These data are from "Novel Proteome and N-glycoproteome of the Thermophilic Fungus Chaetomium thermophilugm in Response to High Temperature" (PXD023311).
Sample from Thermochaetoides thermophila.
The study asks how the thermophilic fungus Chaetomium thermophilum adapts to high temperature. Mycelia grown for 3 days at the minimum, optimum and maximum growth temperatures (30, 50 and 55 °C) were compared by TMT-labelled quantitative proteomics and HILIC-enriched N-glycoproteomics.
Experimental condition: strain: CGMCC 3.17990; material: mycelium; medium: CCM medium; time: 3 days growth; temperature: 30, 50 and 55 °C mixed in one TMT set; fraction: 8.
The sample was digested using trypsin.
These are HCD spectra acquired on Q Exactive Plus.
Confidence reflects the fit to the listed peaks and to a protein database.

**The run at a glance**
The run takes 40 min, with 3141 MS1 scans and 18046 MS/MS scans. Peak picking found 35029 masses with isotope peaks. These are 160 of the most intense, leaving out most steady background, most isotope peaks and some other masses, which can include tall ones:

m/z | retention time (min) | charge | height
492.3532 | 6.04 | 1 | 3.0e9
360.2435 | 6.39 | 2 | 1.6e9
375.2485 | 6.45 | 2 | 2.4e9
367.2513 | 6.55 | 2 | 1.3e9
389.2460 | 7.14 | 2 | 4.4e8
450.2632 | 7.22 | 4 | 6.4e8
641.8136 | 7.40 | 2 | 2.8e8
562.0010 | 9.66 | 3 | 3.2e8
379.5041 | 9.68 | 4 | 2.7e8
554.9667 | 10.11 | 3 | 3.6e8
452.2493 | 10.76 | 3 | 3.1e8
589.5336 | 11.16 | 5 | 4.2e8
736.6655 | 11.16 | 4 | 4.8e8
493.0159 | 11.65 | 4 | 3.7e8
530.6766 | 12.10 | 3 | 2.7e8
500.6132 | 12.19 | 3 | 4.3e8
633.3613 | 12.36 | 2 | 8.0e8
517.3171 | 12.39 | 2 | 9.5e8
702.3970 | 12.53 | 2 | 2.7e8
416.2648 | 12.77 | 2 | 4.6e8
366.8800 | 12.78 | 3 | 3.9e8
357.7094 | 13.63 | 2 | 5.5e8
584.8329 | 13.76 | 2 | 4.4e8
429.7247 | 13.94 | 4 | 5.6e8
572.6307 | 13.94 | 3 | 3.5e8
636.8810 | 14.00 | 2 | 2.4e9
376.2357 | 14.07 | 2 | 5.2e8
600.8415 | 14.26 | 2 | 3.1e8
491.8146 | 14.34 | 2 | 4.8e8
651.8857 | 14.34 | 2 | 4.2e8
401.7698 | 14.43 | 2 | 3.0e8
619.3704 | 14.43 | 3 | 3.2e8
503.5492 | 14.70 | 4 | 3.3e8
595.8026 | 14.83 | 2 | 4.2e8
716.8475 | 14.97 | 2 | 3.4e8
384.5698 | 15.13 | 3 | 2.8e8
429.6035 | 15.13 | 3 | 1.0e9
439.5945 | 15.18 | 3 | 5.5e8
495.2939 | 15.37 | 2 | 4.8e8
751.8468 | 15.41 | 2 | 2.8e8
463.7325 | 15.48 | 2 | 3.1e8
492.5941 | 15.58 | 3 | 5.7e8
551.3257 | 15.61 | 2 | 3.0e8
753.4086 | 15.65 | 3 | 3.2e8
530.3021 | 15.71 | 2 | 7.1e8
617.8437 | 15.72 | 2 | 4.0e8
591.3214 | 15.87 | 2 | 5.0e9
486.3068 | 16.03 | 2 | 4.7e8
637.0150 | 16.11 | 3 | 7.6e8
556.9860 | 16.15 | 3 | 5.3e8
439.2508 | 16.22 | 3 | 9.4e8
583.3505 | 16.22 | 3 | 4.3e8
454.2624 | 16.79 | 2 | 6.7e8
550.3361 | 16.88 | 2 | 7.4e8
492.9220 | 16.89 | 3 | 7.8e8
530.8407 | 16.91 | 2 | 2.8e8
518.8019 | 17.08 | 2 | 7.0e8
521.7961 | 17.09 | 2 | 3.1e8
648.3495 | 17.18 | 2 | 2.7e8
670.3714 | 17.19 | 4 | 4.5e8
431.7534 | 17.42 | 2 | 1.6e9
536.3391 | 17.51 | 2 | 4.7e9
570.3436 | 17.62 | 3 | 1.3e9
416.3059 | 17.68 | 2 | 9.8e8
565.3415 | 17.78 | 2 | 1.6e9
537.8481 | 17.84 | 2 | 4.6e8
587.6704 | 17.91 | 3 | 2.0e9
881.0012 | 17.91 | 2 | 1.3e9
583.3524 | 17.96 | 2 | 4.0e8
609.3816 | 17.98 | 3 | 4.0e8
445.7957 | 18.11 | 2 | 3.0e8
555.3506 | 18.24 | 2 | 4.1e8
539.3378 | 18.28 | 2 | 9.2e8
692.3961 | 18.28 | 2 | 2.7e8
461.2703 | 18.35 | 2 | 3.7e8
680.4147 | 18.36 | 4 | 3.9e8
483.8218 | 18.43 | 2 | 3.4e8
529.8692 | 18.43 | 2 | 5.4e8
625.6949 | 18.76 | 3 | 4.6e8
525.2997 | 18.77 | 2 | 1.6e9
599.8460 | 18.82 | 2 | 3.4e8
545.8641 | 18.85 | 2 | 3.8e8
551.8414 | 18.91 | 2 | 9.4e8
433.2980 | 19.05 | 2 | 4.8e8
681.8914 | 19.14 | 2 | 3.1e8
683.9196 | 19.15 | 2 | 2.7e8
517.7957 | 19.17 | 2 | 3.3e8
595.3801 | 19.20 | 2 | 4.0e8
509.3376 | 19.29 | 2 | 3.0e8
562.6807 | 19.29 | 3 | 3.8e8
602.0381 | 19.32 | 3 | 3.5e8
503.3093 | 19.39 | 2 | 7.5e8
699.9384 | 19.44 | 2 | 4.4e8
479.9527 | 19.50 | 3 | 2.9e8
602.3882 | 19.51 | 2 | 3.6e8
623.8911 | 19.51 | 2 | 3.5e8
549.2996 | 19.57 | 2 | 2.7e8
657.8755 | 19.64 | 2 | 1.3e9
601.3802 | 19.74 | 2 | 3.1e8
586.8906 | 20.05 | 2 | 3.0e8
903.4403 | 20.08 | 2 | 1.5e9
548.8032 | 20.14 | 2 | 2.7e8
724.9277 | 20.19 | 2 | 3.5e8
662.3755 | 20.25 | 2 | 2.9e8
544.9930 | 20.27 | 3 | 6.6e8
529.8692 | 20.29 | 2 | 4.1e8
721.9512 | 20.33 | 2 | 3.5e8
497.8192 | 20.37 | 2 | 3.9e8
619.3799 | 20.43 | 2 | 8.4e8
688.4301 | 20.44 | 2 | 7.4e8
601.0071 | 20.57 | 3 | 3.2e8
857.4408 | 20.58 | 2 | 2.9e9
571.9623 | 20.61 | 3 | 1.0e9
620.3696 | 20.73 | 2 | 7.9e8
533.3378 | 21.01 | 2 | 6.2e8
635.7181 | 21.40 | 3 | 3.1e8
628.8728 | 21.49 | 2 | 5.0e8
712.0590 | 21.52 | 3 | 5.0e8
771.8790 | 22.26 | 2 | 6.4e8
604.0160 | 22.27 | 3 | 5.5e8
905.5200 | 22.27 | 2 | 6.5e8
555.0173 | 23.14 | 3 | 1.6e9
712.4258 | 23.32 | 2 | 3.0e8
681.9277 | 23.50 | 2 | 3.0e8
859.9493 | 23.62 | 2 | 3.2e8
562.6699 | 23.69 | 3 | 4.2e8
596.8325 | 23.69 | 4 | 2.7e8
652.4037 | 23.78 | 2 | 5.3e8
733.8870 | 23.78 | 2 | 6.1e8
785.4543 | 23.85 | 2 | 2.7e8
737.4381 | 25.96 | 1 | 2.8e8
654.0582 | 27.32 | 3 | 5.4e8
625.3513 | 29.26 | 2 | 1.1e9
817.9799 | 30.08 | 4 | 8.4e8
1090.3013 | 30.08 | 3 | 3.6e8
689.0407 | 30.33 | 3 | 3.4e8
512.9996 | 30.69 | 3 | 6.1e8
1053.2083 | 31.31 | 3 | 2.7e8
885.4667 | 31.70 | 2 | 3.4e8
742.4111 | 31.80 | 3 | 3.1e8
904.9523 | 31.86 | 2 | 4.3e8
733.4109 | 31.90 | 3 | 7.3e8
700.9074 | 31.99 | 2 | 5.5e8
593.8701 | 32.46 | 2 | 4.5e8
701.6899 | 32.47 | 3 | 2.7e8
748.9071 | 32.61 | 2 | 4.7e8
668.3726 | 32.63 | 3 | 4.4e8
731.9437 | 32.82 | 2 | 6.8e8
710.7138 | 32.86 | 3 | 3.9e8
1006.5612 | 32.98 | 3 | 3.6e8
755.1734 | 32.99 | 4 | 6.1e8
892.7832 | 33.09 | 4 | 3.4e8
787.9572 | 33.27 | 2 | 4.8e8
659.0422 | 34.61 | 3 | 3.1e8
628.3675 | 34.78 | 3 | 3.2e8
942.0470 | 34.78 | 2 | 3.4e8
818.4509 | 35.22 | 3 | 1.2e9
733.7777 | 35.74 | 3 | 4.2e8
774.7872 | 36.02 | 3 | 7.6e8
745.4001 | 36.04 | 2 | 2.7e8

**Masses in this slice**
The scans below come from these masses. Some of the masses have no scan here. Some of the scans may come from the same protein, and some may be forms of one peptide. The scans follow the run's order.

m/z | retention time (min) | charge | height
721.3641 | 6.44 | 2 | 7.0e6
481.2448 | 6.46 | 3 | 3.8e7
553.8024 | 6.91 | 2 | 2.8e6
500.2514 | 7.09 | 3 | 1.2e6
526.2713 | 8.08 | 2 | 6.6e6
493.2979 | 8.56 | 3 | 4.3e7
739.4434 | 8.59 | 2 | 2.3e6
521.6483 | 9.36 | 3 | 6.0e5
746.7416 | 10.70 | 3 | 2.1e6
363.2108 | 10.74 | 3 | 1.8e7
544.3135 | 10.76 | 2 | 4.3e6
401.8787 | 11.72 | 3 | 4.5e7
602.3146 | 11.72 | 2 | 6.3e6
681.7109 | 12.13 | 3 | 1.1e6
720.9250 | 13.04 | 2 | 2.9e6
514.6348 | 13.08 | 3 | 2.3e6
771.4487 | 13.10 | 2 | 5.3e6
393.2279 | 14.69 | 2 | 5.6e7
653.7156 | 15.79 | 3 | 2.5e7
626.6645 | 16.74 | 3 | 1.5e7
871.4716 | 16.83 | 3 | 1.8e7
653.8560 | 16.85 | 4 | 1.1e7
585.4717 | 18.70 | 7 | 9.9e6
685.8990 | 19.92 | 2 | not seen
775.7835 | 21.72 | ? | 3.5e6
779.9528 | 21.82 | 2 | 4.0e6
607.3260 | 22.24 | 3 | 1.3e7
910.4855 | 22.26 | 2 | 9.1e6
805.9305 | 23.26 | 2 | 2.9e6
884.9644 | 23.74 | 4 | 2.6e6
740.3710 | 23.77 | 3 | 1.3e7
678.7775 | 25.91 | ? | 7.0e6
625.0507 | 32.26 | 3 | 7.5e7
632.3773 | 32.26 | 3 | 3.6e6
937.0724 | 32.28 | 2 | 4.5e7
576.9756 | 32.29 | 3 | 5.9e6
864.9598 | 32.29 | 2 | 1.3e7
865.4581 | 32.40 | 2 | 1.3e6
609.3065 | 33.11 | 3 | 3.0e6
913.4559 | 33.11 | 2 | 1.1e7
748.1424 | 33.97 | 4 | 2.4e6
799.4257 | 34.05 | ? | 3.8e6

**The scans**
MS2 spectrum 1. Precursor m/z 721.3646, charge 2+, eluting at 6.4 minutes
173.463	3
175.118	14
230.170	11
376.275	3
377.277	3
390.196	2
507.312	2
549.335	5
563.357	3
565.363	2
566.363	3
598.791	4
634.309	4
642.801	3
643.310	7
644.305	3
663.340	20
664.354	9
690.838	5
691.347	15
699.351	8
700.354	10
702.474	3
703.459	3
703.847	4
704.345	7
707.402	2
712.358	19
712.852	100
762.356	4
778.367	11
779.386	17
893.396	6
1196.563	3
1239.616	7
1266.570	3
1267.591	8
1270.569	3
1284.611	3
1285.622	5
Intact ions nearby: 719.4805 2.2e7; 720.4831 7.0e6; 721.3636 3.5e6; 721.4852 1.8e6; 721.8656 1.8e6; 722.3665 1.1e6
Peak identities: {"175.118": "y1", "663.340": "y6", "778.367": "y7", "893.396": "y8", "549.335": "b2", "664.354": "b3", "779.386": "b4", "1196.563": "b8", "598.791": "b8++", "1267.591": "b9", "634.309": "b9++", "762.356": "b4-NH3", "1239.616": "a9", "712.358": "p-H2O++", "712.852": "p-NH3++", "230.170": "tag ion"}
Sequence: [TMT6plex]-YRDDTSTQAR
ID confidence: very high
Source protein: threonine--tRNA ligase (CTHT_0048800, G0SB41, Chaetomium thermophilum)

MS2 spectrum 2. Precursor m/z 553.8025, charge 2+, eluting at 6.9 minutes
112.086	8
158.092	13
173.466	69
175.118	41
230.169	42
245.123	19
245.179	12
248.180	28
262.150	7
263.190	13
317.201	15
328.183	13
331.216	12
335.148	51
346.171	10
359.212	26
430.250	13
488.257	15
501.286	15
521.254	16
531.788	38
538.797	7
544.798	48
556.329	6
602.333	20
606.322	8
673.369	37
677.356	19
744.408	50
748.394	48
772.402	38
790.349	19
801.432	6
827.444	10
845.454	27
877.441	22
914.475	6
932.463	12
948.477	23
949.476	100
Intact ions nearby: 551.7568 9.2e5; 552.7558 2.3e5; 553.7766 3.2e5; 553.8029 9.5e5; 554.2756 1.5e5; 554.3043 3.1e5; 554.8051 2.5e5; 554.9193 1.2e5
Peak identities: {"175.118": "y1", "262.150": "y2", "606.322": "y6", "677.356": "y7", "748.394": "y8", "359.212": "b1", "430.250": "b2", "501.286": "b3", "602.333": "b4", "673.369": "b5", "744.408": "b6", "845.454": "b7", "158.092": "y1-NH3", "245.123": "y2-NH3", "346.171": "y3-NH3", "827.444": "b7-H2O", "914.475": "b8-H2O", "331.216": "a1", "544.798": "p-H2O++", "112.086": "imm R-NH3", "230.169": "tag ion"}
Sequence: [TMT6plex]-EAATAATSR
ID confidence: very high
Source protein: Uncharacterized protein (CTHT_0052820, G0SDS5, Chaetomium thermophilum)

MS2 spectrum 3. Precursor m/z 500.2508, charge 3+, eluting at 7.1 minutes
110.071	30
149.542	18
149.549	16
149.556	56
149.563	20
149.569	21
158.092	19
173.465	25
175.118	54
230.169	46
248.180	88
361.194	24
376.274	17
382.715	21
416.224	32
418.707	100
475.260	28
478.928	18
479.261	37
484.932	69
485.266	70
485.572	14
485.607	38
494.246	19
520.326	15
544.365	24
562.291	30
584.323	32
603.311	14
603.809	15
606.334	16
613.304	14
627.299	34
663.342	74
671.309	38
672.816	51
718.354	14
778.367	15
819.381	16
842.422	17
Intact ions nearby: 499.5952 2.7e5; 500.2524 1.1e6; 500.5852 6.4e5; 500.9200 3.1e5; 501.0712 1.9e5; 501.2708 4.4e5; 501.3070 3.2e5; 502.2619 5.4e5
Against scan 1, the neutral mass is about 57.02 Da heavier. Recurring here: that scan's y1, y6 and y7. Shifted by that mass, divided by the ion's charge: scan 1's b8++ to 627.299.
Peak identities: {"175.118": "y1", "475.260": "y4", "562.291": "y5", "663.342": "y6", "778.367": "y7", "361.194": "b3++", "418.707": "b4++", "627.299": "b8++", "158.092": "y1-NH3", "819.381": "b4-NH3", "494.246": "p-H2O+++", "230.169": "tag ion"}
Sequence: [TMT6plex]-YRD[Carbamidomethyl]DTSTQAR
ID confidence: moderate
Source protein: threonine--tRNA ligase (CTHT_0048800, G0SB41, Chaetomium thermophilum), if the peptide is right

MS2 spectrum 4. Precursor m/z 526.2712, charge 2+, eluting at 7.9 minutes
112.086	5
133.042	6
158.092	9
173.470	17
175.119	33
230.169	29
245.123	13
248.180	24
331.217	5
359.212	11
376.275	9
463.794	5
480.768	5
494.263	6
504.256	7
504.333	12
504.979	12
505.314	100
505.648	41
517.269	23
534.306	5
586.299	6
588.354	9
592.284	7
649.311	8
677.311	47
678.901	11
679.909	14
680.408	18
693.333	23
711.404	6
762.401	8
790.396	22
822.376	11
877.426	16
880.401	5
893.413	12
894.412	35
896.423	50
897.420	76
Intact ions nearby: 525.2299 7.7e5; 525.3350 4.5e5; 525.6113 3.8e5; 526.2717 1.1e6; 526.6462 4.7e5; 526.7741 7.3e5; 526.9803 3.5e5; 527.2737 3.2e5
Peak identities: {"175.119": "y1", "592.284": "y5", "693.333": "y6", "359.212": "b1", "677.311": "b4", "790.396": "b5", "877.426": "b6", "158.092": "y1-NH3", "245.123": "y2-NH3", "331.217": "a1", "649.311": "a4", "762.401": "a5", "517.269": "p-H2O++", "112.086": "imm R-NH3", "133.042": "imm C(cam)", "230.169": "tag ion"}
Sequence: [TMT6plex]-ETGC[Carbamidomethyl]ISR
ID confidence: high
Source protein: Mitochondrial import inner membrane translocase subunit (CTHT_0070900, G0SFI0, Chaetomium thermophilum)

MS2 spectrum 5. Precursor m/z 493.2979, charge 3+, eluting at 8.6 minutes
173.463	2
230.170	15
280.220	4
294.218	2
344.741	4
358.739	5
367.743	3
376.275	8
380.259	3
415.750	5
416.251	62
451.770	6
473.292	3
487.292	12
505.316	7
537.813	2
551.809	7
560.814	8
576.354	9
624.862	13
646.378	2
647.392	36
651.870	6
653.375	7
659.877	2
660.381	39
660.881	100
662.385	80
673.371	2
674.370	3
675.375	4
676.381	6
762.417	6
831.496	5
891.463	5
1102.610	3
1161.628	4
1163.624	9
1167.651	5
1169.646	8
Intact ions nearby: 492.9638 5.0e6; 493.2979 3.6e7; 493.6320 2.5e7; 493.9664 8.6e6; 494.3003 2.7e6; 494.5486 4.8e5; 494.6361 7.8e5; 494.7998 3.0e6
Peak identities: {"376.275": "y1", "505.316": "y2", "576.354": "y3", "647.392": "y4", "762.417": "y5", "891.463": "y6", "294.218": "b1++", "358.739": "b2++", "831.496": "b3", "416.251": "b3++", "451.770": "b4++", "487.292": "b5++", "1102.610": "b6", "551.809": "b6++", "230.170": "tag ion"}
Sequence: [TMT6plex]-K[TMT6plex]EDAAEK[TMT6plex]
ID confidence: very high
Source protein: threonine--tRNA ligase (CTHT_0048800, G0SB41, Chaetomium thermophilum)

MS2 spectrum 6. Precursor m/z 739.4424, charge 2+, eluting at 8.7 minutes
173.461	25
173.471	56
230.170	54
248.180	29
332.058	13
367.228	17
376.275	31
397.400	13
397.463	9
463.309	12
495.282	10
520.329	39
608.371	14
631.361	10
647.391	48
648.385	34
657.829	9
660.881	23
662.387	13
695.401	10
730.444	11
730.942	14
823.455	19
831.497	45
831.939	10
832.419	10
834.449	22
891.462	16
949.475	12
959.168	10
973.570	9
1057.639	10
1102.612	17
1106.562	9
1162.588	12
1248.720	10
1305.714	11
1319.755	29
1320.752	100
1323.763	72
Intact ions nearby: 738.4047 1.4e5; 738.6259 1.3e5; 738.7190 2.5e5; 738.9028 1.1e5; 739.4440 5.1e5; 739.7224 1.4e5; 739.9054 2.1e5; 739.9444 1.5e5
The same neutral mass as scan 5, in a different charge state and at about the same time. Recurring here: scan 5's b3, b6, y1, y4 and y6.
Peak identities: {"376.275": "y1", "647.391": "y4", "891.462": "y6", "831.497": "b3", "973.570": "b5", "1102.612": "b6", "730.444": "p-H2O++", "230.170": "tag ion", "730.942": "p-H2O++ M+1"}
Sequence: [TMT6plex]-K[TMT6plex]EDAAEK[TMT6plex]
ID confidence: high
Source protein: threonine--tRNA ligase (CTHT_0048800, G0SB41, Chaetomium thermophilum)

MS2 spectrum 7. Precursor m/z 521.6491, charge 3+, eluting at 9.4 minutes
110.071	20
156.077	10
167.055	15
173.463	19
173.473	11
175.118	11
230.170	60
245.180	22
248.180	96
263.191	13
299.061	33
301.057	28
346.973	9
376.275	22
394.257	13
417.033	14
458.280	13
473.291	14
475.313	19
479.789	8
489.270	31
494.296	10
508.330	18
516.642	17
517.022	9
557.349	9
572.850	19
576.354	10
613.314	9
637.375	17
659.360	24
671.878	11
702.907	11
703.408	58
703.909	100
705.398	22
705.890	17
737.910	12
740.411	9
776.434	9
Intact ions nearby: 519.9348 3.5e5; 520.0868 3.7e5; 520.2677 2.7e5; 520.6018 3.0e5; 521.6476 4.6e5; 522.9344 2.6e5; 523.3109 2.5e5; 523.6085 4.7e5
Peak identities: {"376.275": "y1", "576.354": "y3", "705.398": "y4", "776.434": "y5", "394.257": "b3++", "494.296": "b5++", "230.170": "tag ion"}
Sequence: [TMT6plex]-K[TMT6plex]AEAEAEK[TMT6plex]
ID confidence: moderate
Source protein: Uncharacterized protein (CTHT_0052820, G0SDS5, Chaetomium thermophilum), if the peptide is right

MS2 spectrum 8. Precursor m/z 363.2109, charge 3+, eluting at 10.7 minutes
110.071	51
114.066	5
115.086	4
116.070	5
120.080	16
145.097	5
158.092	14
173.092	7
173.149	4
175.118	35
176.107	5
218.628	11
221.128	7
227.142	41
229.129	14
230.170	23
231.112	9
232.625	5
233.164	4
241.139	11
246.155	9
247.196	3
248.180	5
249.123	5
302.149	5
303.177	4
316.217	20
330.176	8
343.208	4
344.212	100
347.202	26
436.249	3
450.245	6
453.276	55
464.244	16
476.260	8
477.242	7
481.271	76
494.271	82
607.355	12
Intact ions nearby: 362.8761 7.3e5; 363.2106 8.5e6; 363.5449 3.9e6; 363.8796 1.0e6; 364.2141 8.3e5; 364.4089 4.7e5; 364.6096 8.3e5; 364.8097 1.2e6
Peak identities: {"175.118": "y1", "246.155": "y2", "347.202": "y3", "494.271": "y4", "607.355": "y5", "344.212": "b1", "481.271": "b2", "241.139": "b2++", "158.092": "y1-NH3", "229.129": "y2-NH3", "330.176": "y3-NH3", "476.260": "y4-H2O", "477.242": "y4-NH3", "464.244": "b2-NH3", "232.625": "b2-NH3++", "316.217": "a1", "453.276": "a2", "145.097": "internal TA-CO", "173.092": "internal TA", "221.128": "internal FT-CO", "231.112": "internal FT-H2O", "249.123": "internal FT", "110.071": "imm H", "120.080": "imm F", "230.170": "tag ion"}
Sequence: [TMT6plex]-NHIFTAR
ID confidence: very high
Source protein: NECAP PHear domain-containing protein (CTHT_0030630, G0S443, Chaetomium thermophilum)

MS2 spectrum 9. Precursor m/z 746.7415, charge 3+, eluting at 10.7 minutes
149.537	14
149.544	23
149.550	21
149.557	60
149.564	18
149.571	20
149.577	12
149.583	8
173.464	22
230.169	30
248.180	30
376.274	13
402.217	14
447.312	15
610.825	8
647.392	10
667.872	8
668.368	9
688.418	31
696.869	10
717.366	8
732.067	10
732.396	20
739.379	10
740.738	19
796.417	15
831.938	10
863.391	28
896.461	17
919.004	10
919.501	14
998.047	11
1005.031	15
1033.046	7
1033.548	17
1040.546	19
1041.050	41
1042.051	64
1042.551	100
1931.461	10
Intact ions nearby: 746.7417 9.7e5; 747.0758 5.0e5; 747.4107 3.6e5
Peak identities: {"376.274": "y1", "447.312": "y2", "647.392": "y4", "688.418": "y9++", "919.004": "y14++", "402.217": "b2", "863.391": "b7", "610.825": "b8++", "696.869": "b10++", "732.396": "b11++", "796.417": "b12++", "831.938": "b13++", "896.461": "b14++", "740.738": "p-H2O+++", "230.169": "tag ion", "919.501": "y14++ M+1"}
Sequence: [TMT6plex]-GDSTTGDK[TMT6plex]ATAQAEAK[TMT6plex]
ID confidence: very high
Source protein: NECAP PHear domain-containing protein (CTHT_0030630, G0S443, Chaetomium thermophilum)

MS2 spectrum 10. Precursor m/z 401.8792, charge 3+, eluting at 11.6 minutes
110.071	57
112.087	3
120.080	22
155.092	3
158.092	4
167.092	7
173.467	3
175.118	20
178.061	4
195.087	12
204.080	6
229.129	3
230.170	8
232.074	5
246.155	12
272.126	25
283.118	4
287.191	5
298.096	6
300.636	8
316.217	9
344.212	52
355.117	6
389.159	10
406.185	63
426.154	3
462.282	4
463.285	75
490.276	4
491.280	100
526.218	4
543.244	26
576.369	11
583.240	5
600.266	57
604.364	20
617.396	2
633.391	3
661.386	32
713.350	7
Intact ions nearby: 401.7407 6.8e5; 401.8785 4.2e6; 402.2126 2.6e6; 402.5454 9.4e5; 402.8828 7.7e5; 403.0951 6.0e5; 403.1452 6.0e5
Peak identities: {"175.118": "y1", "246.155": "y2", "406.185": "y3", "543.244": "y4", "272.126": "y4++", "600.266": "y5", "300.636": "y5++", "713.350": "y6", "287.191": "b1", "344.212": "b2", "491.280": "b3", "604.364": "b4", "661.386": "b5", "158.092": "y1-NH3", "229.129": "y2-NH3", "389.159": "y3-NH3", "526.218": "y4-NH3", "583.240": "y5-NH3", "316.217": "a2", "463.285": "a3", "576.369": "a4", "633.391": "a5", "167.092": "internal GH-CO", "195.087": "internal GH", "204.080": "internal C[Carbamidomethyl]A-CO", "232.074": "internal C[Carbamidomethyl]A", "298.096": "internal HC[Carbamidomethyl]", "355.117": "internal GHC[Carbamidomethyl]", "426.154": "internal GHC[Carbamidomethyl]A", "110.071": "imm H", "112.087": "imm R-NH3", "120.080": "imm F", "230.170": "tag ion"}
Sequence: [TMT6plex]-GGFLGHC[Carbamidomethyl]AR
ID confidence: very high
Source protein: Uncharacterized protein (CTHT_0003710, G0RZP6, Chaetomium thermophilum)

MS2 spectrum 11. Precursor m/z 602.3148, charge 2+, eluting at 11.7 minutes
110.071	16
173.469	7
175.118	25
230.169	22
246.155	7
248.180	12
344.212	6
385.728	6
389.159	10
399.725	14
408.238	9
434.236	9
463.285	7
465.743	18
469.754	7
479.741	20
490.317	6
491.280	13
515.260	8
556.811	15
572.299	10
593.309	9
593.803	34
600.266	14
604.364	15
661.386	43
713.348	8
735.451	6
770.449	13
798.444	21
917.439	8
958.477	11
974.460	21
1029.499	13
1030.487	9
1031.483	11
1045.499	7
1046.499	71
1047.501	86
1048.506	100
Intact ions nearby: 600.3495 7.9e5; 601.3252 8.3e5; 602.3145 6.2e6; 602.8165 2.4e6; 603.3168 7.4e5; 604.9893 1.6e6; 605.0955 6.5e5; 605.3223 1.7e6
Same neutral mass as scan 10, in a different charge state and at about the same time. Shared peaks include scan 10's b2, b3, b4, b5, y1, y2, y5 and y6.
Peak identities: {"175.118": "y1", "246.155": "y2", "600.266": "y5", "713.348": "y6", "917.439": "y8", "344.212": "b2", "491.280": "b3", "604.364": "b4", "661.386": "b5", "798.444": "b6", "399.725": "b6++", "958.477": "b7", "479.741": "b7++", "515.260": "b8++", "389.159": "y3-NH3", "463.285": "a3", "770.449": "a6", "593.309": "p-H2O++", "593.803": "p-NH3++", "110.071": "imm H", "230.169": "tag ion"}
Sequence: [TMT6plex]-GGFLGHC[Carbamidomethyl]AR
ID confidence: very high
Source protein: Uncharacterized protein (CTHT_0003710, G0RZP6, Chaetomium thermophilum)

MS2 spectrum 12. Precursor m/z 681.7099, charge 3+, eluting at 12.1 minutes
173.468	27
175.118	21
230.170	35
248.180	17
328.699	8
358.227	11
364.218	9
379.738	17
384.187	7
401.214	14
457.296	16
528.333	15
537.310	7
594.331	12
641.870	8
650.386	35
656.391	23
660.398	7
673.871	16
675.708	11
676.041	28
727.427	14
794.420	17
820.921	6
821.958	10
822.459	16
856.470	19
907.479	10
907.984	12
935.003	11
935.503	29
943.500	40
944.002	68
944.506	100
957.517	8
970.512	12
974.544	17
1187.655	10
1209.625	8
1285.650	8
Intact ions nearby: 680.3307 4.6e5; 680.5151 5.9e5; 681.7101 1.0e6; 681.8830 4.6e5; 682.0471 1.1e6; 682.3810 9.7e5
Peak identities: {"175.118": "y1", "401.214": "y3", "379.738": "y4++", "974.544": "y6", "537.310": "y7++", "1187.655": "y8", "594.331": "y8++", "358.227": "b2", "457.296": "b3", "528.333": "b4", "656.391": "b5", "727.427": "b6", "856.470": "b7", "970.512": "b8", "1285.650": "b11", "821.958": "b12++", "935.003": "b14++", "384.187": "y3-NH3", "957.517": "y6-NH3", "675.708": "p-H2O+++", "676.041": "p-NH3+++", "230.170": "tag ion", "822.459": "b12++ M+1"}
Sequence: [TMT6plex]-GAVAQAENVSEK[TMT6plex]PQ[Deamidated]R
ID confidence: high
Source protein: Uncharacterized protein (CTHT_0003710, G0RZP6, Chaetomium thermophilum)

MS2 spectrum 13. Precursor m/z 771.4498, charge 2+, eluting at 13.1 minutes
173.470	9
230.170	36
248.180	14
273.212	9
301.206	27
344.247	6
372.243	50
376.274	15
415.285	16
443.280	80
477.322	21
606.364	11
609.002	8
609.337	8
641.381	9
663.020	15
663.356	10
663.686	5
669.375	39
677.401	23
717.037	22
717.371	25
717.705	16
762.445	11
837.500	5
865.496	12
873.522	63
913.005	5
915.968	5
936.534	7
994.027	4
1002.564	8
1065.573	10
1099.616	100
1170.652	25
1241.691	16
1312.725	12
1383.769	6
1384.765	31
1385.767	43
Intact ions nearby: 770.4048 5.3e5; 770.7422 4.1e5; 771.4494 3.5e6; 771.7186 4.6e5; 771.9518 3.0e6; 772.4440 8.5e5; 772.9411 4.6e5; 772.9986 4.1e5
Peak identities: {"376.274": "y1", "477.322": "y2", "606.364": "y3", "677.401": "y4", "873.522": "y6", "1002.564": "y7", "1099.616": "y8", "1170.652": "y9", "1241.691": "y10", "301.206": "b1", "372.243": "b2", "443.280": "b3", "669.375": "b5", "865.496": "b7", "936.534": "b8", "1065.573": "b9", "273.212": "a1", "344.247": "a2", "415.285": "a3", "641.381": "a5", "837.500": "a7", "762.445": "p-H2O++", "230.170": "tag ion"}
Sequence: [TMT6plex]-AAAPEPVAETK[TMT6plex]
ID confidence: very high
Source protein: Uncharacterized protein (CTHT_0052820, G0SDS5, Chaetomium thermophilum)

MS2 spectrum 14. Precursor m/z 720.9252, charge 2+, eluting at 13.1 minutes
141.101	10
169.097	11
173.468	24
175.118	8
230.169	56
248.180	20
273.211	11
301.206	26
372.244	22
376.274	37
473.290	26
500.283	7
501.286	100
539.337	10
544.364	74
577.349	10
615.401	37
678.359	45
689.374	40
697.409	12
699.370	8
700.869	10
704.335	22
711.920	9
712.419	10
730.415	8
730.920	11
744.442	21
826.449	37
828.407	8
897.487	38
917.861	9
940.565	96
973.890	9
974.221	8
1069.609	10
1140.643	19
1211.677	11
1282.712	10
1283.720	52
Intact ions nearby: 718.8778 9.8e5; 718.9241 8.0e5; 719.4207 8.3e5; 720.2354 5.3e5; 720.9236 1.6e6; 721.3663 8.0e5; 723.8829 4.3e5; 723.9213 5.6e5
Peak identities: {"376.274": "y1", "544.364": "y3", "615.401": "y4", "744.442": "y5", "940.565": "y7", "1069.609": "y8", "1140.643": "y9", "301.206": "b1", "372.244": "b2", "501.286": "b3", "697.409": "b5", "826.449": "b6", "897.487": "b7", "273.211": "a1", "473.290": "a3", "711.920": "p-H2O++", "141.101": "internal AP-CO", "169.097": "internal AP", "230.169": "tag ion", "712.419": "p-H2O++ M+1"}
Sequence: [TMT6plex]-AAEPVEAPAK[TMT6plex]
ID confidence: very high
Source protein: Uncharacterized protein (CTHT_0052820, G0SDS5, Chaetomium thermophilum)

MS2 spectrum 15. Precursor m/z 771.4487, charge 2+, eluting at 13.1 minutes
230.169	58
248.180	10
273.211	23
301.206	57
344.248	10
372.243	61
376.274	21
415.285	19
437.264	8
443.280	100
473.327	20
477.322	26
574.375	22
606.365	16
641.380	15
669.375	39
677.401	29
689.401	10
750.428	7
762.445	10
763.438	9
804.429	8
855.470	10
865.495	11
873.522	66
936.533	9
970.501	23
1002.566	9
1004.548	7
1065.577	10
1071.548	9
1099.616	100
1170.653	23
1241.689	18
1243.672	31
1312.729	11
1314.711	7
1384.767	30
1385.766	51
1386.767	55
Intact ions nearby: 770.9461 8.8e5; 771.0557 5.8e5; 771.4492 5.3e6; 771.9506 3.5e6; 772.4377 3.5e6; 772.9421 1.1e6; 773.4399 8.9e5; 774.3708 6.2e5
The same precursor as scan 13 and at about the same time. The peaks in common include that scan's y2, y3, y4, y6, y7, y8, y9 and y10.
Peak identities: {"376.274": "y1", "477.322": "y2", "606.365": "y3", "677.401": "y4", "873.522": "y6", "437.264": "y6++", "1002.566": "y7", "1099.616": "y8", "1170.653": "y9", "1241.689": "y10", "301.206": "b1", "372.243": "b2", "443.280": "b3", "669.375": "b5", "865.495": "b7", "936.533": "b8", "1065.577": "b9", "273.211": "a1", "344.248": "a2", "415.285": "a3", "641.380": "a5", "762.445": "p-H2O++", "230.169": "tag ion"}
Sequence: [TMT6plex]-AAAPEPVAETK[TMT6plex]
ID confidence: very high
Source protein: Uncharacterized protein (CTHT_0052820, G0SDS5, Chaetomium thermophilum)

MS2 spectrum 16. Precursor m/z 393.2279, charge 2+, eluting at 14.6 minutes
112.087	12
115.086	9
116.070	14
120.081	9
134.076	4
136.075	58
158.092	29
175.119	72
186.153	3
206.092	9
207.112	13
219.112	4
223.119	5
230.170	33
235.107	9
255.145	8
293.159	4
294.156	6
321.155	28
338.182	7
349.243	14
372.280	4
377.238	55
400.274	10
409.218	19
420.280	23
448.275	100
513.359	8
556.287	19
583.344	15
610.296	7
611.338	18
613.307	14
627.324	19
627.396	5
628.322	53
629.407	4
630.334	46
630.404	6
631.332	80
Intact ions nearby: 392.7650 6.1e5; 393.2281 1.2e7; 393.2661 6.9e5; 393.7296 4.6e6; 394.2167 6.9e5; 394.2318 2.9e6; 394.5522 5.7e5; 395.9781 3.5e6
Peak identities: -
Sequence: unknown

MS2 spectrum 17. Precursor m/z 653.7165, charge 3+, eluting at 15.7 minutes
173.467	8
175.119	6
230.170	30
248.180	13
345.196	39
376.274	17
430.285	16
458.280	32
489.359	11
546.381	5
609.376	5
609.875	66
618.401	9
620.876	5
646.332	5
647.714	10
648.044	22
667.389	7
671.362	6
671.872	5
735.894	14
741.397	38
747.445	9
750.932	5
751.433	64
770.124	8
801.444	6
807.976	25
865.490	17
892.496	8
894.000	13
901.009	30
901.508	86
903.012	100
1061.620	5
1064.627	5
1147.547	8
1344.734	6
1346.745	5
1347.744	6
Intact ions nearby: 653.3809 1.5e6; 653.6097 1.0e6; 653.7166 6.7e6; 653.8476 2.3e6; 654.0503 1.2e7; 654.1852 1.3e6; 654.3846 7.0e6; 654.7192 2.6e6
Peak identities: {"376.274": "y1", "489.359": "y2", "618.401": "y3", "747.445": "y4", "609.875": "y6++", "667.389": "y7++", "751.433": "y9++", "807.976": "y10++", "345.196": "b1", "458.280": "b2", "741.397": "b5", "735.894": "b9++", "430.285": "a2", "647.714": "p-H2O+++", "648.044": "p-NH3+++", "230.170": "tag ion"}
Sequence: [TMT6plex]-DIPADNK[TMT6plex]EELK[TMT6plex]
ID confidence: very high
Source protein: Long-chain fatty acid CoA ligase-like protein (CTHT_0008560, G0S032, Chaetomium thermophilum)

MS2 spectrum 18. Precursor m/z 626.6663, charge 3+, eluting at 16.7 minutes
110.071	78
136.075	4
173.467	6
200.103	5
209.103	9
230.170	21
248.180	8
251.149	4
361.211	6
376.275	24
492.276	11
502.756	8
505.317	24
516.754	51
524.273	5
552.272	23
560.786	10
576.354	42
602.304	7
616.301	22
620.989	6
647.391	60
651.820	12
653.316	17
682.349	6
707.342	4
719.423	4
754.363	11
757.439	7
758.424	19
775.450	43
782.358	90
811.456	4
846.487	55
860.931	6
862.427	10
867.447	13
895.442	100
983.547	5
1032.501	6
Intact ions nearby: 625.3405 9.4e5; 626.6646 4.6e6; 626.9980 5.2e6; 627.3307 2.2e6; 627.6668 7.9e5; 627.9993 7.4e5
Peak identities: {"376.275": "y1", "505.317": "y2", "576.354": "y3", "647.391": "y4", "775.450": "y5", "846.487": "y6", "983.547": "y7", "492.276": "y7++", "361.211": "b1", "524.273": "b2", "653.316": "b3", "782.358": "b4", "895.442": "b5", "1032.501": "b6", "516.754": "b6++", "552.272": "b7++", "616.301": "b8++", "651.820": "b9++", "757.439": "y5-H2O", "758.424": "y5-NH3", "754.363": "a4", "867.447": "a5", "620.989": "p-NH3+++", "200.103": "internal AQ", "209.103": "internal HA", "251.149": "internal IH", "110.071": "imm H", "136.075": "imm Y", "230.170": "tag ion"}
Sequence: [TMT6plex]-MYEEIHAQAAEK[TMT6plex]
ID confidence: very high
Source protein: Long-chain fatty acid CoA ligase-like protein (CTHT_0008560, G0S032, Chaetomium thermophilum)

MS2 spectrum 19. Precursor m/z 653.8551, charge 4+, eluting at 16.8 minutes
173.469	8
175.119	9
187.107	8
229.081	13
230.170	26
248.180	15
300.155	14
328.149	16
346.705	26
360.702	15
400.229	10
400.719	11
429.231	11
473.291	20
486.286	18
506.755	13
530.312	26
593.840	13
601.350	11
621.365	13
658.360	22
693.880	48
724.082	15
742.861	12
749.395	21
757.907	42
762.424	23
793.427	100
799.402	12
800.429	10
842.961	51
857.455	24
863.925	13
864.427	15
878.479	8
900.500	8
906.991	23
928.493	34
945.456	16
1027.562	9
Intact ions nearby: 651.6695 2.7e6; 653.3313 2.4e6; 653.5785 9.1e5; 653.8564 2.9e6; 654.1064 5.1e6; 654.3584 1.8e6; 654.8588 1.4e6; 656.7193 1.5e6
Peak identities: {"175.119": "y1", "400.229": "y3", "593.840": "y8++", "658.360": "y9++", "693.880": "y10++", "757.907": "y11++", "793.427": "y12++", "842.961": "y13++", "878.479": "y14++", "906.991": "y15++", "724.082": "y16+++", "762.424": "y17+++", "229.081": "b2", "328.149": "b3", "800.429": "b5", "400.719": "b5++", "857.455": "b6", "429.231": "b6++", "928.493": "b7", "1027.562": "b8", "749.395": "y11-NH3++", "300.155": "a3", "900.500": "a7", "187.107": "internal VS", "473.291": "internal DK[TMT6plex]", "530.312": "internal DK[TMT6plex]G", "601.350": "internal DK[TMT6plex]GA", "230.170": "tag ion"}
Sequence: [Acetyl]-ADVDK[TMT6plex]GAVAQAENVSEK[TMT6plex]PQR
ID confidence: very high
Source protein: Uncharacterized protein (CTHT_0003710, G0RZP6, Chaetomium thermophilum)

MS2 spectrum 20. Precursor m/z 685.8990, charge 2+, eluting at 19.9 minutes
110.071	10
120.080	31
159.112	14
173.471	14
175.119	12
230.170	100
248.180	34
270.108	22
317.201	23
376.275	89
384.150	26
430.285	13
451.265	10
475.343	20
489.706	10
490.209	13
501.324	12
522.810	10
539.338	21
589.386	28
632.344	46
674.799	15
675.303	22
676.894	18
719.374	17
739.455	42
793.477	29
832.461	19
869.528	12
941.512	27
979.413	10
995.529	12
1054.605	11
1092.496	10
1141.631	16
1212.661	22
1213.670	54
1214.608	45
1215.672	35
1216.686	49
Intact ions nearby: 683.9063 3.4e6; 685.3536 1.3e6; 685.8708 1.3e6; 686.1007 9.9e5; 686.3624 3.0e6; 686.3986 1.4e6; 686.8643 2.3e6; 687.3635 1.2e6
Peak identities: {"376.275": "y1", "539.338": "y2", "739.455": "y4", "941.512": "y6", "1054.605": "y7", "317.201": "b1", "430.285": "b2", "632.344": "b4", "719.374": "b5", "832.461": "b6", "995.529": "b7", "676.894": "p-H2O++", "230.170": "tag ion"}
Sequence: [TMT6plex]-SISN[Deamidated]SLYK[TMT6plex]
ID confidence: very high
Source protein: threonine--tRNA ligase (CTHT_0048800, G0SB41, Chaetomium thermophilum)

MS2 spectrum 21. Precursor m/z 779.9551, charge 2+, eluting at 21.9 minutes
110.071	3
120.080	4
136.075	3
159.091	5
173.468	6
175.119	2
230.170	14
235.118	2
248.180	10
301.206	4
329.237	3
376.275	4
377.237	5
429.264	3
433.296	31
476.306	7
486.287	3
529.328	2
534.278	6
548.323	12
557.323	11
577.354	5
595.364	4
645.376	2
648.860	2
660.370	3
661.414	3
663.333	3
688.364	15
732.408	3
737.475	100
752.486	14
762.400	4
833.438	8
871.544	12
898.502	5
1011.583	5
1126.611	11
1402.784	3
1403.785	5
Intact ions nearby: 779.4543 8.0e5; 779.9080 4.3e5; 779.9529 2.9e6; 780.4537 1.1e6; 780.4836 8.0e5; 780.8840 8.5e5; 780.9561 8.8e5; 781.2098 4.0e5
Peak identities: {"376.275": "y1", "301.206": "b1", "429.264": "b3", "486.287": "b4", "557.323": "b5", "529.328": "a5", "230.170": "tag ion"}
Sequence: [TMT6plex]-AGAGAGVEGQRK[TMT6plex]
ID confidence: moderate
Source protein: Uncharacterized protein (CTHT_0040470, G0S9Z7, Chaetomium thermophilum), if the peptide is right

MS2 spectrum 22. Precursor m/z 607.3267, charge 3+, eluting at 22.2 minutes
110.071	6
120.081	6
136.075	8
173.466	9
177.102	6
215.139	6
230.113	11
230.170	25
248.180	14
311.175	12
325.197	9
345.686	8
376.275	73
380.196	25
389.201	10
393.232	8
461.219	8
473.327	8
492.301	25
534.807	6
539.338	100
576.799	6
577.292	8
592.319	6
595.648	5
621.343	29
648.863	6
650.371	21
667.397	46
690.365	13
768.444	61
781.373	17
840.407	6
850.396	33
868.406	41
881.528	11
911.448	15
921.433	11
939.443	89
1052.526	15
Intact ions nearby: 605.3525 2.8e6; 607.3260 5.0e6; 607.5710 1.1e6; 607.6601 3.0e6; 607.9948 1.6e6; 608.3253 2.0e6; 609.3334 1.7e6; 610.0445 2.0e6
Peak identities: {"376.275": "y1", "539.338": "y2", "667.397": "y3", "768.444": "y4", "881.528": "y5", "393.232": "b1", "492.301": "b2", "621.343": "b3", "781.373": "b4", "868.406": "b5", "939.443": "b6", "1052.526": "b7", "650.371": "y3-NH3", "850.396": "b5-H2O", "921.433": "b6-H2O", "840.407": "a5", "911.448": "a6", "215.139": "internal LT", "230.113": "internal TQ", "136.075": "imm Y", "230.170": "tag ion"}
Sequence: [TMT6plex]-YVEC[Carbamidomethyl]SALTQYK[TMT6plex]
ID confidence: very high
Source protein: Cell division control protein 42-like protein (CTHT_0069960, G0SHG7, Chaetomium thermophilum)

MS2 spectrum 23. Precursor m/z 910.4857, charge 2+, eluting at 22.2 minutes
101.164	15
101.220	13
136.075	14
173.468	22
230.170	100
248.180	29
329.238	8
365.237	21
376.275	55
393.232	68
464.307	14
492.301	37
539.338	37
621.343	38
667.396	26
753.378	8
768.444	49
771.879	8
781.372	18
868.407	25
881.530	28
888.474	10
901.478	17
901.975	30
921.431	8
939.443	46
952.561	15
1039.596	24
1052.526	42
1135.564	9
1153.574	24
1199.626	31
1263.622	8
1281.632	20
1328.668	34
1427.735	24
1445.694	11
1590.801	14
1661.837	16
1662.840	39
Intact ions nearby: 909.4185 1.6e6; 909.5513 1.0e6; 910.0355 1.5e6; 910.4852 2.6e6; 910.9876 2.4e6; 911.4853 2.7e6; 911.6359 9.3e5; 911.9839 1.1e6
Same neutral mass as scan 22, at another charge and at about the same time. The peaks in common include scan 22's b5, b6, b7, y1, y2, y3, y4 and y5.
Peak identities: {"376.275": "y1", "539.338": "y2", "667.396": "y3", "768.444": "y4", "881.530": "y5", "952.561": "y6", "1039.596": "y7", "1199.626": "y8", "1328.668": "y9", "1427.735": "y10", "393.232": "b1", "492.301": "b2", "621.343": "b3", "781.372": "b4", "868.407": "b5", "939.443": "b6", "1052.526": "b7", "1153.574": "b8", "1281.632": "b9", "921.431": "b6-H2O", "1135.564": "b8-H2O", "1263.622": "b9-H2O", "365.237": "a1", "464.307": "a2", "753.378": "a4", "901.478": "p-H2O++", "901.975": "p-NH3++", "136.075": "imm Y", "230.170": "tag ion"}
Sequence: [TMT6plex]-YVEC[Carbamidomethyl]SALTQYK[TMT6plex]
ID confidence: very high
Source protein: Cell division control protein 42-like protein (CTHT_0069960, G0SHG7, Chaetomium thermophilum)

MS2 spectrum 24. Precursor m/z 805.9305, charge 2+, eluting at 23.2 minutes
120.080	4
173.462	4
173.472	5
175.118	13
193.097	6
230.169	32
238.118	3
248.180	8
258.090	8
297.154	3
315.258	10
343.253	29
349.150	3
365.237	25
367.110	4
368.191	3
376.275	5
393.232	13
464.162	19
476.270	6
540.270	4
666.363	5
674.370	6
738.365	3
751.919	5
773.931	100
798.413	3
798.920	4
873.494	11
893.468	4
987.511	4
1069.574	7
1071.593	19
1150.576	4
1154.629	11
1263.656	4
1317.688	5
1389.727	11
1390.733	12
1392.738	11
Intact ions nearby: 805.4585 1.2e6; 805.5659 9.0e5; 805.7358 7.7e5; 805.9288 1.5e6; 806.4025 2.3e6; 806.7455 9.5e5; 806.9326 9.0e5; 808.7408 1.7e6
Peak identities: {"175.118": "y1", "873.494": "y7", "1071.593": "y9", "393.232": "b1", "540.270": "b2", "738.365": "b4", "1154.629": "y10-CH4SO", "476.270": "b2-CH4SO", "674.370": "b4-CH4SO", "365.237": "a1", "773.931": "p-CH4SO++", "120.080": "imm F", "230.169": "tag ion"}
Sequence: [TMT6plex]-YM[Oxidation]PTPNQLFVR
ID confidence: high
Source protein: Malate synthase (CTHT_0012510, G0S166, Chaetomium thermophilum)

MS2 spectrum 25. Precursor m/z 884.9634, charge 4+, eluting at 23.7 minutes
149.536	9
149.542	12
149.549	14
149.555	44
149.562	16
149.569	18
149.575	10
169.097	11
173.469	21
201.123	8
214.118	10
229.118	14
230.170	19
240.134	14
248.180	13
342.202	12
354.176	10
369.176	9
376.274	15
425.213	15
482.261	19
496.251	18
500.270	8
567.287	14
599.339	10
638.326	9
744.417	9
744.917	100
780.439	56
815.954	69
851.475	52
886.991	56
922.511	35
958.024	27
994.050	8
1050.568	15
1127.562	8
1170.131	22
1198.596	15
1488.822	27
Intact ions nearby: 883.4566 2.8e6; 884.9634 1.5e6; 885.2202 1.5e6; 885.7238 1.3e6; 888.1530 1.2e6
Peak identities: {"376.274": "y1", "1488.822": "y9", "744.917": "y9++", "780.439": "y10++", "815.954": "y11++", "851.475": "y12++", "886.991": "y13++", "922.511": "y14++", "958.024": "y15++", "1050.568": "y18++", "1170.131": "y21++", "229.118": "b2", "342.202": "b3", "500.270": "b5", "599.339": "b6", "1127.562": "b14", "1198.596": "b15", "482.261": "b5-H2O", "201.123": "a2", "169.097": "internal AP", "214.118": "internal AAA", "240.134": "internal AAP", "354.176": "internal PAAGG", "369.176": "internal APAE", "425.213": "internal PAAGGA", "230.170": "tag ion"}
Sequence: DLLSAVGSGGGAAAAPAAGGAAAAAAAPAEEAK[TMT6plex]EEK[TMT6plex]
ID confidence: high
Source protein: Large ribosomal subunit protein P1 (CTHT_0063710, G0SEG9, Chaetomium thermophilum)

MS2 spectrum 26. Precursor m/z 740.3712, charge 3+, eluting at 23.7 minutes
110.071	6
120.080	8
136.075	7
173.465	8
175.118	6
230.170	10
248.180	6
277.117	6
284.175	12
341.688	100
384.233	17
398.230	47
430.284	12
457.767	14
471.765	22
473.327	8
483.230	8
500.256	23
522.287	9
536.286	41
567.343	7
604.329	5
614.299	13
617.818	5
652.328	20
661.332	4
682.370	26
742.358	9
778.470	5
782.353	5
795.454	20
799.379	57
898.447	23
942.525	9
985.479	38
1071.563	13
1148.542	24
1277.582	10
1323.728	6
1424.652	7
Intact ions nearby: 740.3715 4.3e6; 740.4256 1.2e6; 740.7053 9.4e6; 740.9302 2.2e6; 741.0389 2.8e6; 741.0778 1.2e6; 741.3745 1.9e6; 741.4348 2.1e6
Peak identities: {"175.118": "y1", "500.256": "y4", "614.299": "y5", "742.358": "y6", "799.379": "y7", "898.447": "y8", "985.479": "y9", "1148.542": "y10", "1277.582": "y11", "1424.652": "y12", "430.284": "b2", "567.343": "b3", "284.175": "b3++", "682.370": "b4", "341.688": "b4++", "795.454": "b5", "398.230": "b5++", "942.525": "b6", "471.765": "b6++", "1071.563": "b7", "536.286": "b7++", "617.818": "b8++", "661.332": "b9++", "483.230": "y4-NH3", "782.353": "y7-NH3", "652.328": "b9-H2O++", "277.117": "internal FE", "110.071": "imm H", "120.080": "imm F", "136.075": "imm Y", "230.170": "tag ion"}
Sequence: [TMT6plex]-TVHDLFEYSVGQNPNNR
ID confidence: very high
Source protein: Long-chain fatty acid CoA ligase-like protein (CTHT_0008560, G0S032, Chaetomium thermophilum)

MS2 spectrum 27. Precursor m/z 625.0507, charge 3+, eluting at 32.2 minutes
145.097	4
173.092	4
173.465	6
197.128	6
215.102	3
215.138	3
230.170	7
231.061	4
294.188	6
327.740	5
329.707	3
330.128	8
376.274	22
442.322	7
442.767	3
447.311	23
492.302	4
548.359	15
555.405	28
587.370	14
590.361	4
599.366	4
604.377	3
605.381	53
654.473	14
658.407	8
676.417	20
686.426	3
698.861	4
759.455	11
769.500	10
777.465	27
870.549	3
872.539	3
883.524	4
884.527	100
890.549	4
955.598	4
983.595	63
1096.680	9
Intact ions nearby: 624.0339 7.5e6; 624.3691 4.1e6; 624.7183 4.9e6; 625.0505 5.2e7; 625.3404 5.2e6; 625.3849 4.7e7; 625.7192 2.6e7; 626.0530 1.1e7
Peak identities: {"376.274": "y1", "447.311": "y2", "548.359": "y3", "605.381": "y4", "676.417": "y5", "777.465": "y6", "890.549": "y7", "442.322": "b2", "555.405": "b3", "654.473": "b4", "769.500": "b5", "884.527": "b6", "983.595": "b7", "1096.680": "b8", "587.370": "y4-H2O", "294.188": "y4-H2O++", "658.407": "y5-H2O", "329.707": "y5-H2O++", "759.455": "y6-H2O", "872.539": "y7-H2O", "955.598": "a7", "145.097": "internal TA-CO", "173.092": "internal TA", "197.128": "internal IT-H2O", "215.102": "internal VD", "215.138": "internal IT", "231.061": "internal DD", "330.128": "internal VDD", "230.170": "tag ion"}
Sequence: [TMT6plex]-VLIVDDVITAGTAK[TMT6plex]
ID confidence: very high
Source protein: Orotate phosphoribosyltransferase (CTHT_0029650, G0S8F0, Chaetomium thermophilum)

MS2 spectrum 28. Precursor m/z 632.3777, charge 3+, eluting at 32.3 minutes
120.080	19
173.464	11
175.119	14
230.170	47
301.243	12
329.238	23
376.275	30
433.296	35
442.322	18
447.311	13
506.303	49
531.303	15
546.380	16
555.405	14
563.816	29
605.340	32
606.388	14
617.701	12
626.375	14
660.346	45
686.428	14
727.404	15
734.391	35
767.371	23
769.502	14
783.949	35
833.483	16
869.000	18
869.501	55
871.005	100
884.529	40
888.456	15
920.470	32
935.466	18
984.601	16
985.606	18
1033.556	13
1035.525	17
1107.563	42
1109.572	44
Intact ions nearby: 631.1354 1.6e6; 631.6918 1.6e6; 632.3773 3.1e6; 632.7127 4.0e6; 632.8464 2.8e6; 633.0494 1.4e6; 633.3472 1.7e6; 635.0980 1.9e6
Peak identities: -
Sequence: no reliable match

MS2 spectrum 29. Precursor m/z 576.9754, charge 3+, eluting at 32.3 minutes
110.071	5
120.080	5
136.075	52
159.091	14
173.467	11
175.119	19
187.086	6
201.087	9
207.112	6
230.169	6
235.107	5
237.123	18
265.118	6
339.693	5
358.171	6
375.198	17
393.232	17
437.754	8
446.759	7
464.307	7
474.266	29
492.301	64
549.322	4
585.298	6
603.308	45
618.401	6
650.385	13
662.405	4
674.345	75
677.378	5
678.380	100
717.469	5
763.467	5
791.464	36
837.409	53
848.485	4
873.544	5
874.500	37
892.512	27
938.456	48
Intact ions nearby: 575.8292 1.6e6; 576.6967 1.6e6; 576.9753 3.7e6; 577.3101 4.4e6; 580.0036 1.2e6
Peak identities: {"175.119": "y1", "375.198": "y3", "474.266": "y4", "603.308": "y5", "674.345": "y6", "837.409": "y7", "938.456": "y8", "393.232": "b1", "492.301": "b2", "678.380": "b3", "791.464": "b4", "892.512": "b5", "358.171": "y3-NH3", "585.298": "y5-H2O", "874.500": "b5-H2O", "464.307": "a2", "650.385": "a3", "763.467": "a4", "201.087": "internal AE", "207.112": "internal YA-CO", "235.107": "internal YA", "237.123": "internal TY-CO", "265.118": "internal TY", "136.075": "imm Y", "159.091": "imm W", "230.169": "tag ion"}
Sequence: [TMT6plex]-YVWITYAEVAER
ID confidence: very high
Source protein: Long-chain fatty acid CoA ligase-like protein (CTHT_0008560, G0S032, Chaetomium thermophilum)

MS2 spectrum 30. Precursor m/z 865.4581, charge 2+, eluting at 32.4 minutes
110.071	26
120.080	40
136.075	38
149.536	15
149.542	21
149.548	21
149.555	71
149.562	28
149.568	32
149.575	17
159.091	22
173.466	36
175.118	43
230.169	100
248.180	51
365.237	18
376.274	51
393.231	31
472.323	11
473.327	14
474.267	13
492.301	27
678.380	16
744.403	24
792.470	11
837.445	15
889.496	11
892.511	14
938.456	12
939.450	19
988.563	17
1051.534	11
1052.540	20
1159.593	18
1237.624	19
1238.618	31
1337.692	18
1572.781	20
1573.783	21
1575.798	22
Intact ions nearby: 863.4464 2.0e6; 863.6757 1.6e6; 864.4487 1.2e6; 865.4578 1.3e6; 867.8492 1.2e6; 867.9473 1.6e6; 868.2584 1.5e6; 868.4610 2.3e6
Peak identities: {"175.118": "y1", "474.267": "y4", "938.456": "y8", "1051.534": "y9", "1237.624": "y10", "393.231": "b1", "492.301": "b2", "678.380": "b3", "892.511": "b5", "365.237": "a1", "136.075": "imm Y", "159.091": "imm W", "230.169": "tag ion", "1052.540": "y9 M+1", "1238.618": "y10 M+1"}
Sequence: [TMT6plex]-YVWITYAEVAER picked at isotope +1
ID confidence: very high
Source protein: Long-chain fatty acid CoA ligase-like protein (CTHT_0008560, G0S032, Chaetomium thermophilum)

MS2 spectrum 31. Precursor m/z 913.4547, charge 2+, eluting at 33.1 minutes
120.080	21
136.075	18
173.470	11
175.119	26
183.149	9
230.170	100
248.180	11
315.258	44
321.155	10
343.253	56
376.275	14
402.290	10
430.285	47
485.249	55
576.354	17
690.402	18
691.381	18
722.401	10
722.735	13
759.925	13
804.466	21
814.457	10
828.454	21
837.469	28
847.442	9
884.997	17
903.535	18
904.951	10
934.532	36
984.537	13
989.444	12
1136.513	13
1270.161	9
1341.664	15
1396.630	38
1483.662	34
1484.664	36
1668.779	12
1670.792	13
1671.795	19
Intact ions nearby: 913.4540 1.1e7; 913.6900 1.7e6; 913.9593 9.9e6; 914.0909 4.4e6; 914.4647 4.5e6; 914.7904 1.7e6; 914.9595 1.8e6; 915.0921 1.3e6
Peak identities: {"175.119": "y1", "485.249": "y3", "989.444": "y8", "1136.513": "y9", "1396.630": "y11", "1483.662": "y12", "343.253": "b1", "430.285": "b2", "690.402": "b4", "837.469": "b5", "984.537": "b6", "1341.664": "b10", "321.155": "y2-NH3", "315.258": "a1", "402.290": "a2", "904.951": "p-NH3++", "120.080": "imm F", "136.075": "imm Y", "230.170": "tag ion", "1484.664": "y12 M+1"}
Sequence: [TMT6plex]-ISPYFFNAGDFYR
ID confidence: very high
Source protein: Orotate phosphoribosyltransferase (CTHT_0029650, G0S8F0, Chaetomium thermophilum)

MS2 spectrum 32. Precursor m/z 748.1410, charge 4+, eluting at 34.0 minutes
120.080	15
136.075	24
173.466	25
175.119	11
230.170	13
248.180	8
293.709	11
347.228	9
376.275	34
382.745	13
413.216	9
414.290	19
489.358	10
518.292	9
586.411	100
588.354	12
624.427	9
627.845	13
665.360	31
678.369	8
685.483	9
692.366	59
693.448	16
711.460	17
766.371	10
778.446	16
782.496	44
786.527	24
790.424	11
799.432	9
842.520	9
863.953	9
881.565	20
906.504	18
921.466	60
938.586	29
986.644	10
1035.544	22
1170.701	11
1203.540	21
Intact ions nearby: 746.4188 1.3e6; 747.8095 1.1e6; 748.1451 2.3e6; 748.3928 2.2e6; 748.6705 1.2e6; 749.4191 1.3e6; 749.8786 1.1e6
Peak identities: {"175.119": "y1", "518.292": "y4", "665.360": "y5", "778.446": "y6", "906.504": "y7", "1035.544": "y8", "627.845": "b8++", "692.366": "b9++", "799.432": "b11++", "863.953": "b12++", "921.466": "b13++", "382.745": "b3-NH3++", "790.424": "b11-H2O++", "120.080": "imm F", "230.170": "tag ion"}
Sequence: [TMT6plex]-K[TMT6plex]HGDAETGELTEDIEQLFELTR
ID confidence: very high
Source protein: LAA1-like C-terminal TPR repeats domain-containing protein (CTHT_0027080, G0S6W2, Chaetomium thermophilum)

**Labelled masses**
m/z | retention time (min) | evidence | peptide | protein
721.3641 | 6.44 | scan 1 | [TMT6plex]-YRDDTSTQAR | threonine--tRNA ligase (G0SB41)
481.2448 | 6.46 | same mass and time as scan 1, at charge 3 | [TMT6plex]-YRDDTSTQAR | threonine--tRNA ligase (G0SB41)
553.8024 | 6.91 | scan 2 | [TMT6plex]-EAATAATSR | Uncharacterized protein (G0SDS5)
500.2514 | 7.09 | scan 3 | [TMT6plex]-YRD[Carbamidomethyl]DTSTQAR (uncertain) | threonine--tRNA ligase (G0SB41), if the peptide is right
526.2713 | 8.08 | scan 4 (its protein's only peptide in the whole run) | [TMT6plex]-ETGC[Carbamidomethyl]ISR | Mitochondrial import inner membrane translocase subunit (G0SFI0) (rests on one peptide)
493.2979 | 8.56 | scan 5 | [TMT6plex]-K[TMT6plex]EDAAEK[TMT6plex] | threonine--tRNA ligase (G0SB41)
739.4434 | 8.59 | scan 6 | [TMT6plex]-K[TMT6plex]EDAAEK[TMT6plex] | threonine--tRNA ligase (G0SB41)
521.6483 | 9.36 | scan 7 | [TMT6plex]-K[TMT6plex]AEAEAEK[TMT6plex] (uncertain) | Uncharacterized protein (G0SDS5), if the peptide is right
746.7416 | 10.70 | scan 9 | [TMT6plex]-GDSTTGDK[TMT6plex]ATAQAEAK[TMT6plex] | NECAP PHear domain-containing protein (G0S443)
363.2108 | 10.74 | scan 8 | [TMT6plex]-NHIFTAR | NECAP PHear domain-containing protein (G0S443)
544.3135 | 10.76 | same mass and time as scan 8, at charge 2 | [TMT6plex]-NHIFTAR | NECAP PHear domain-containing protein (G0S443)
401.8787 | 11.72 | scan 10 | [TMT6plex]-GGFLGHC[Carbamidomethyl]AR | Uncharacterized protein (G0RZP6)
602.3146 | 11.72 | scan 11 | [TMT6plex]-GGFLGHC[Carbamidomethyl]AR | Uncharacterized protein (G0RZP6)
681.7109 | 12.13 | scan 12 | [TMT6plex]-GAVAQAENVSEK[TMT6plex]PQ[Deamidated]R | Uncharacterized protein (G0RZP6)
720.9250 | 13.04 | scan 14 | [TMT6plex]-AAEPVEAPAK[TMT6plex] | Uncharacterized protein (G0SDS5)
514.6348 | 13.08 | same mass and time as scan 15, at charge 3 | [TMT6plex]-AAAPEPVAETK[TMT6plex] | Uncharacterized protein (G0SDS5)
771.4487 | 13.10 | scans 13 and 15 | [TMT6plex]-AAAPEPVAETK[TMT6plex] | Uncharacterized protein (G0SDS5)
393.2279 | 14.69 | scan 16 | unknown | -
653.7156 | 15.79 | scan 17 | [TMT6plex]-DIPADNK[TMT6plex]EELK[TMT6plex] | Long-chain fatty acid CoA ligase-like protein (G0S032)
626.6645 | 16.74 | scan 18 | [TMT6plex]-MYEEIHAQAAEK[TMT6plex] | Long-chain fatty acid CoA ligase-like protein (G0S032)
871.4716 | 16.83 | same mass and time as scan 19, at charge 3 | [Acetyl]-ADVDK[TMT6plex]GAVAQAENVSEK[TMT6plex]PQR | Uncharacterized protein (G0RZP6)
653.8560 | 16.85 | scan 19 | [Acetyl]-ADVDK[TMT6plex]GAVAQAENVSEK[TMT6plex]PQR | Uncharacterized protein (G0RZP6)
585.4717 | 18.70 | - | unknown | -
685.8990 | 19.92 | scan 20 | [TMT6plex]-SISN[Deamidated]SLYK[TMT6plex] | threonine--tRNA ligase (G0SB41)
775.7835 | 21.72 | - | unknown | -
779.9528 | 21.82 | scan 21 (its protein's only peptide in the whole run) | [TMT6plex]-AGAGAGVEGQRK[TMT6plex] (uncertain) | Uncharacterized protein (G0S9Z7), if the peptide is right (rests on one peptide)
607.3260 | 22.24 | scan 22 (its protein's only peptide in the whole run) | [TMT6plex]-YVEC[Carbamidomethyl]SALTQYK[TMT6plex] | Cell division control protein 42-like protein (G0SHG7) (rests on one peptide)
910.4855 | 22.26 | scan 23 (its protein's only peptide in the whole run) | [TMT6plex]-YVEC[Carbamidomethyl]SALTQYK[TMT6plex] | Cell division control protein 42-like protein (G0SHG7) (rests on one peptide)
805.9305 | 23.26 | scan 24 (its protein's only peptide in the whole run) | [TMT6plex]-YM[Oxidation]PTPNQLFVR | Malate synthase (G0S166) (rests on one peptide)
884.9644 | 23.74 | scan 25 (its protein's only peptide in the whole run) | DLLSAVGSGGGAAAAPAAGGAAAAAAAPAEEAK[TMT6plex]EEK[TMT6plex] | Large ribosomal subunit protein P1 (G0SEG9) (rests on one peptide)
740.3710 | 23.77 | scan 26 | [TMT6plex]-TVHDLFEYSVGQNPNNR | Long-chain fatty acid CoA ligase-like protein (G0S032)
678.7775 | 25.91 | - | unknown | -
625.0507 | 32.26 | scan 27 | [TMT6plex]-VLIVDDVITAGTAK[TMT6plex] | Orotate phosphoribosyltransferase (G0S8F0)
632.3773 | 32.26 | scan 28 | unknown | -
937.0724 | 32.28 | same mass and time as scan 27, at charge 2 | [TMT6plex]-VLIVDDVITAGTAK[TMT6plex] | Orotate phosphoribosyltransferase (G0S8F0)
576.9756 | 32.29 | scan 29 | [TMT6plex]-YVWITYAEVAER | Long-chain fatty acid CoA ligase-like protein (G0S032)
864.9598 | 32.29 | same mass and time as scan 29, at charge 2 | [TMT6plex]-YVWITYAEVAER | Long-chain fatty acid CoA ligase-like protein (G0S032)
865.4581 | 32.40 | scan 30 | [TMT6plex]-YVWITYAEVAER picked at isotope +1 | Long-chain fatty acid CoA ligase-like protein (G0S032)
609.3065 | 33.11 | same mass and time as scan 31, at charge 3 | [TMT6plex]-ISPYFFNAGDFYR | Orotate phosphoribosyltransferase (G0S8F0)
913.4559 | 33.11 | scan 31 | [TMT6plex]-ISPYFFNAGDFYR | Orotate phosphoribosyltransferase (G0S8F0)
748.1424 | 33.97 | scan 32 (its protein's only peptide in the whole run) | [TMT6plex]-K[TMT6plex]HGDAETGELTEDIEQLFELTR | LAA1-like C-terminal TPR repeats domain-containing protein (G0S6W2) (rests on one peptide)
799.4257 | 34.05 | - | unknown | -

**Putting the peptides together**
- Scans 1, 5, 6 and 20: 3 peptides of threonine--tRNA ligase (CTHT_0048800, G0SB41, Chaetomium thermophilum). These scans cover residues 97-104, 607-613 and 737-746 of its 788 residues. Scan 3 may belong here too.
- Scans 2, 13, 14 and 15: 3 peptides of Uncharacterized protein (CTHT_0052820, G0SDS5, Chaetomium thermophilum). These scans cover residues 3004-3014, 3909-3918 and 6277-6285 of its 6883 residues. Scan 7 may belong here too.
- Scans 8 and 9: 2 peptides of NECAP PHear domain-containing protein (CTHT_0030630, G0S443, Chaetomium thermophilum). These scans cover residues 58-64 and 177-192 of its 280 residues.
- Scans 10, 11, 12 and 19: 3 peptides of Uncharacterized protein (CTHT_0003710, G0RZP6, Chaetomium thermophilum). These scans cover residues 2-21 and 23-31 of its 344 residues.
- Scans 17, 18, 26, 29 and 30: 4 peptides of Long-chain fatty acid CoA ligase-like protein (CTHT_0008560, G0S032, Chaetomium thermophilum). These scans cover residues 61-77, 95-106, 612-622 and 692-703 of its 706 residues.
- Scans 27 and 31: 2 peptides of Orotate phosphoribosyltransferase (CTHT_0029650, G0S8F0, Chaetomium thermophilum). These scans cover residues 33-45 and 132-145 of its 234 residues.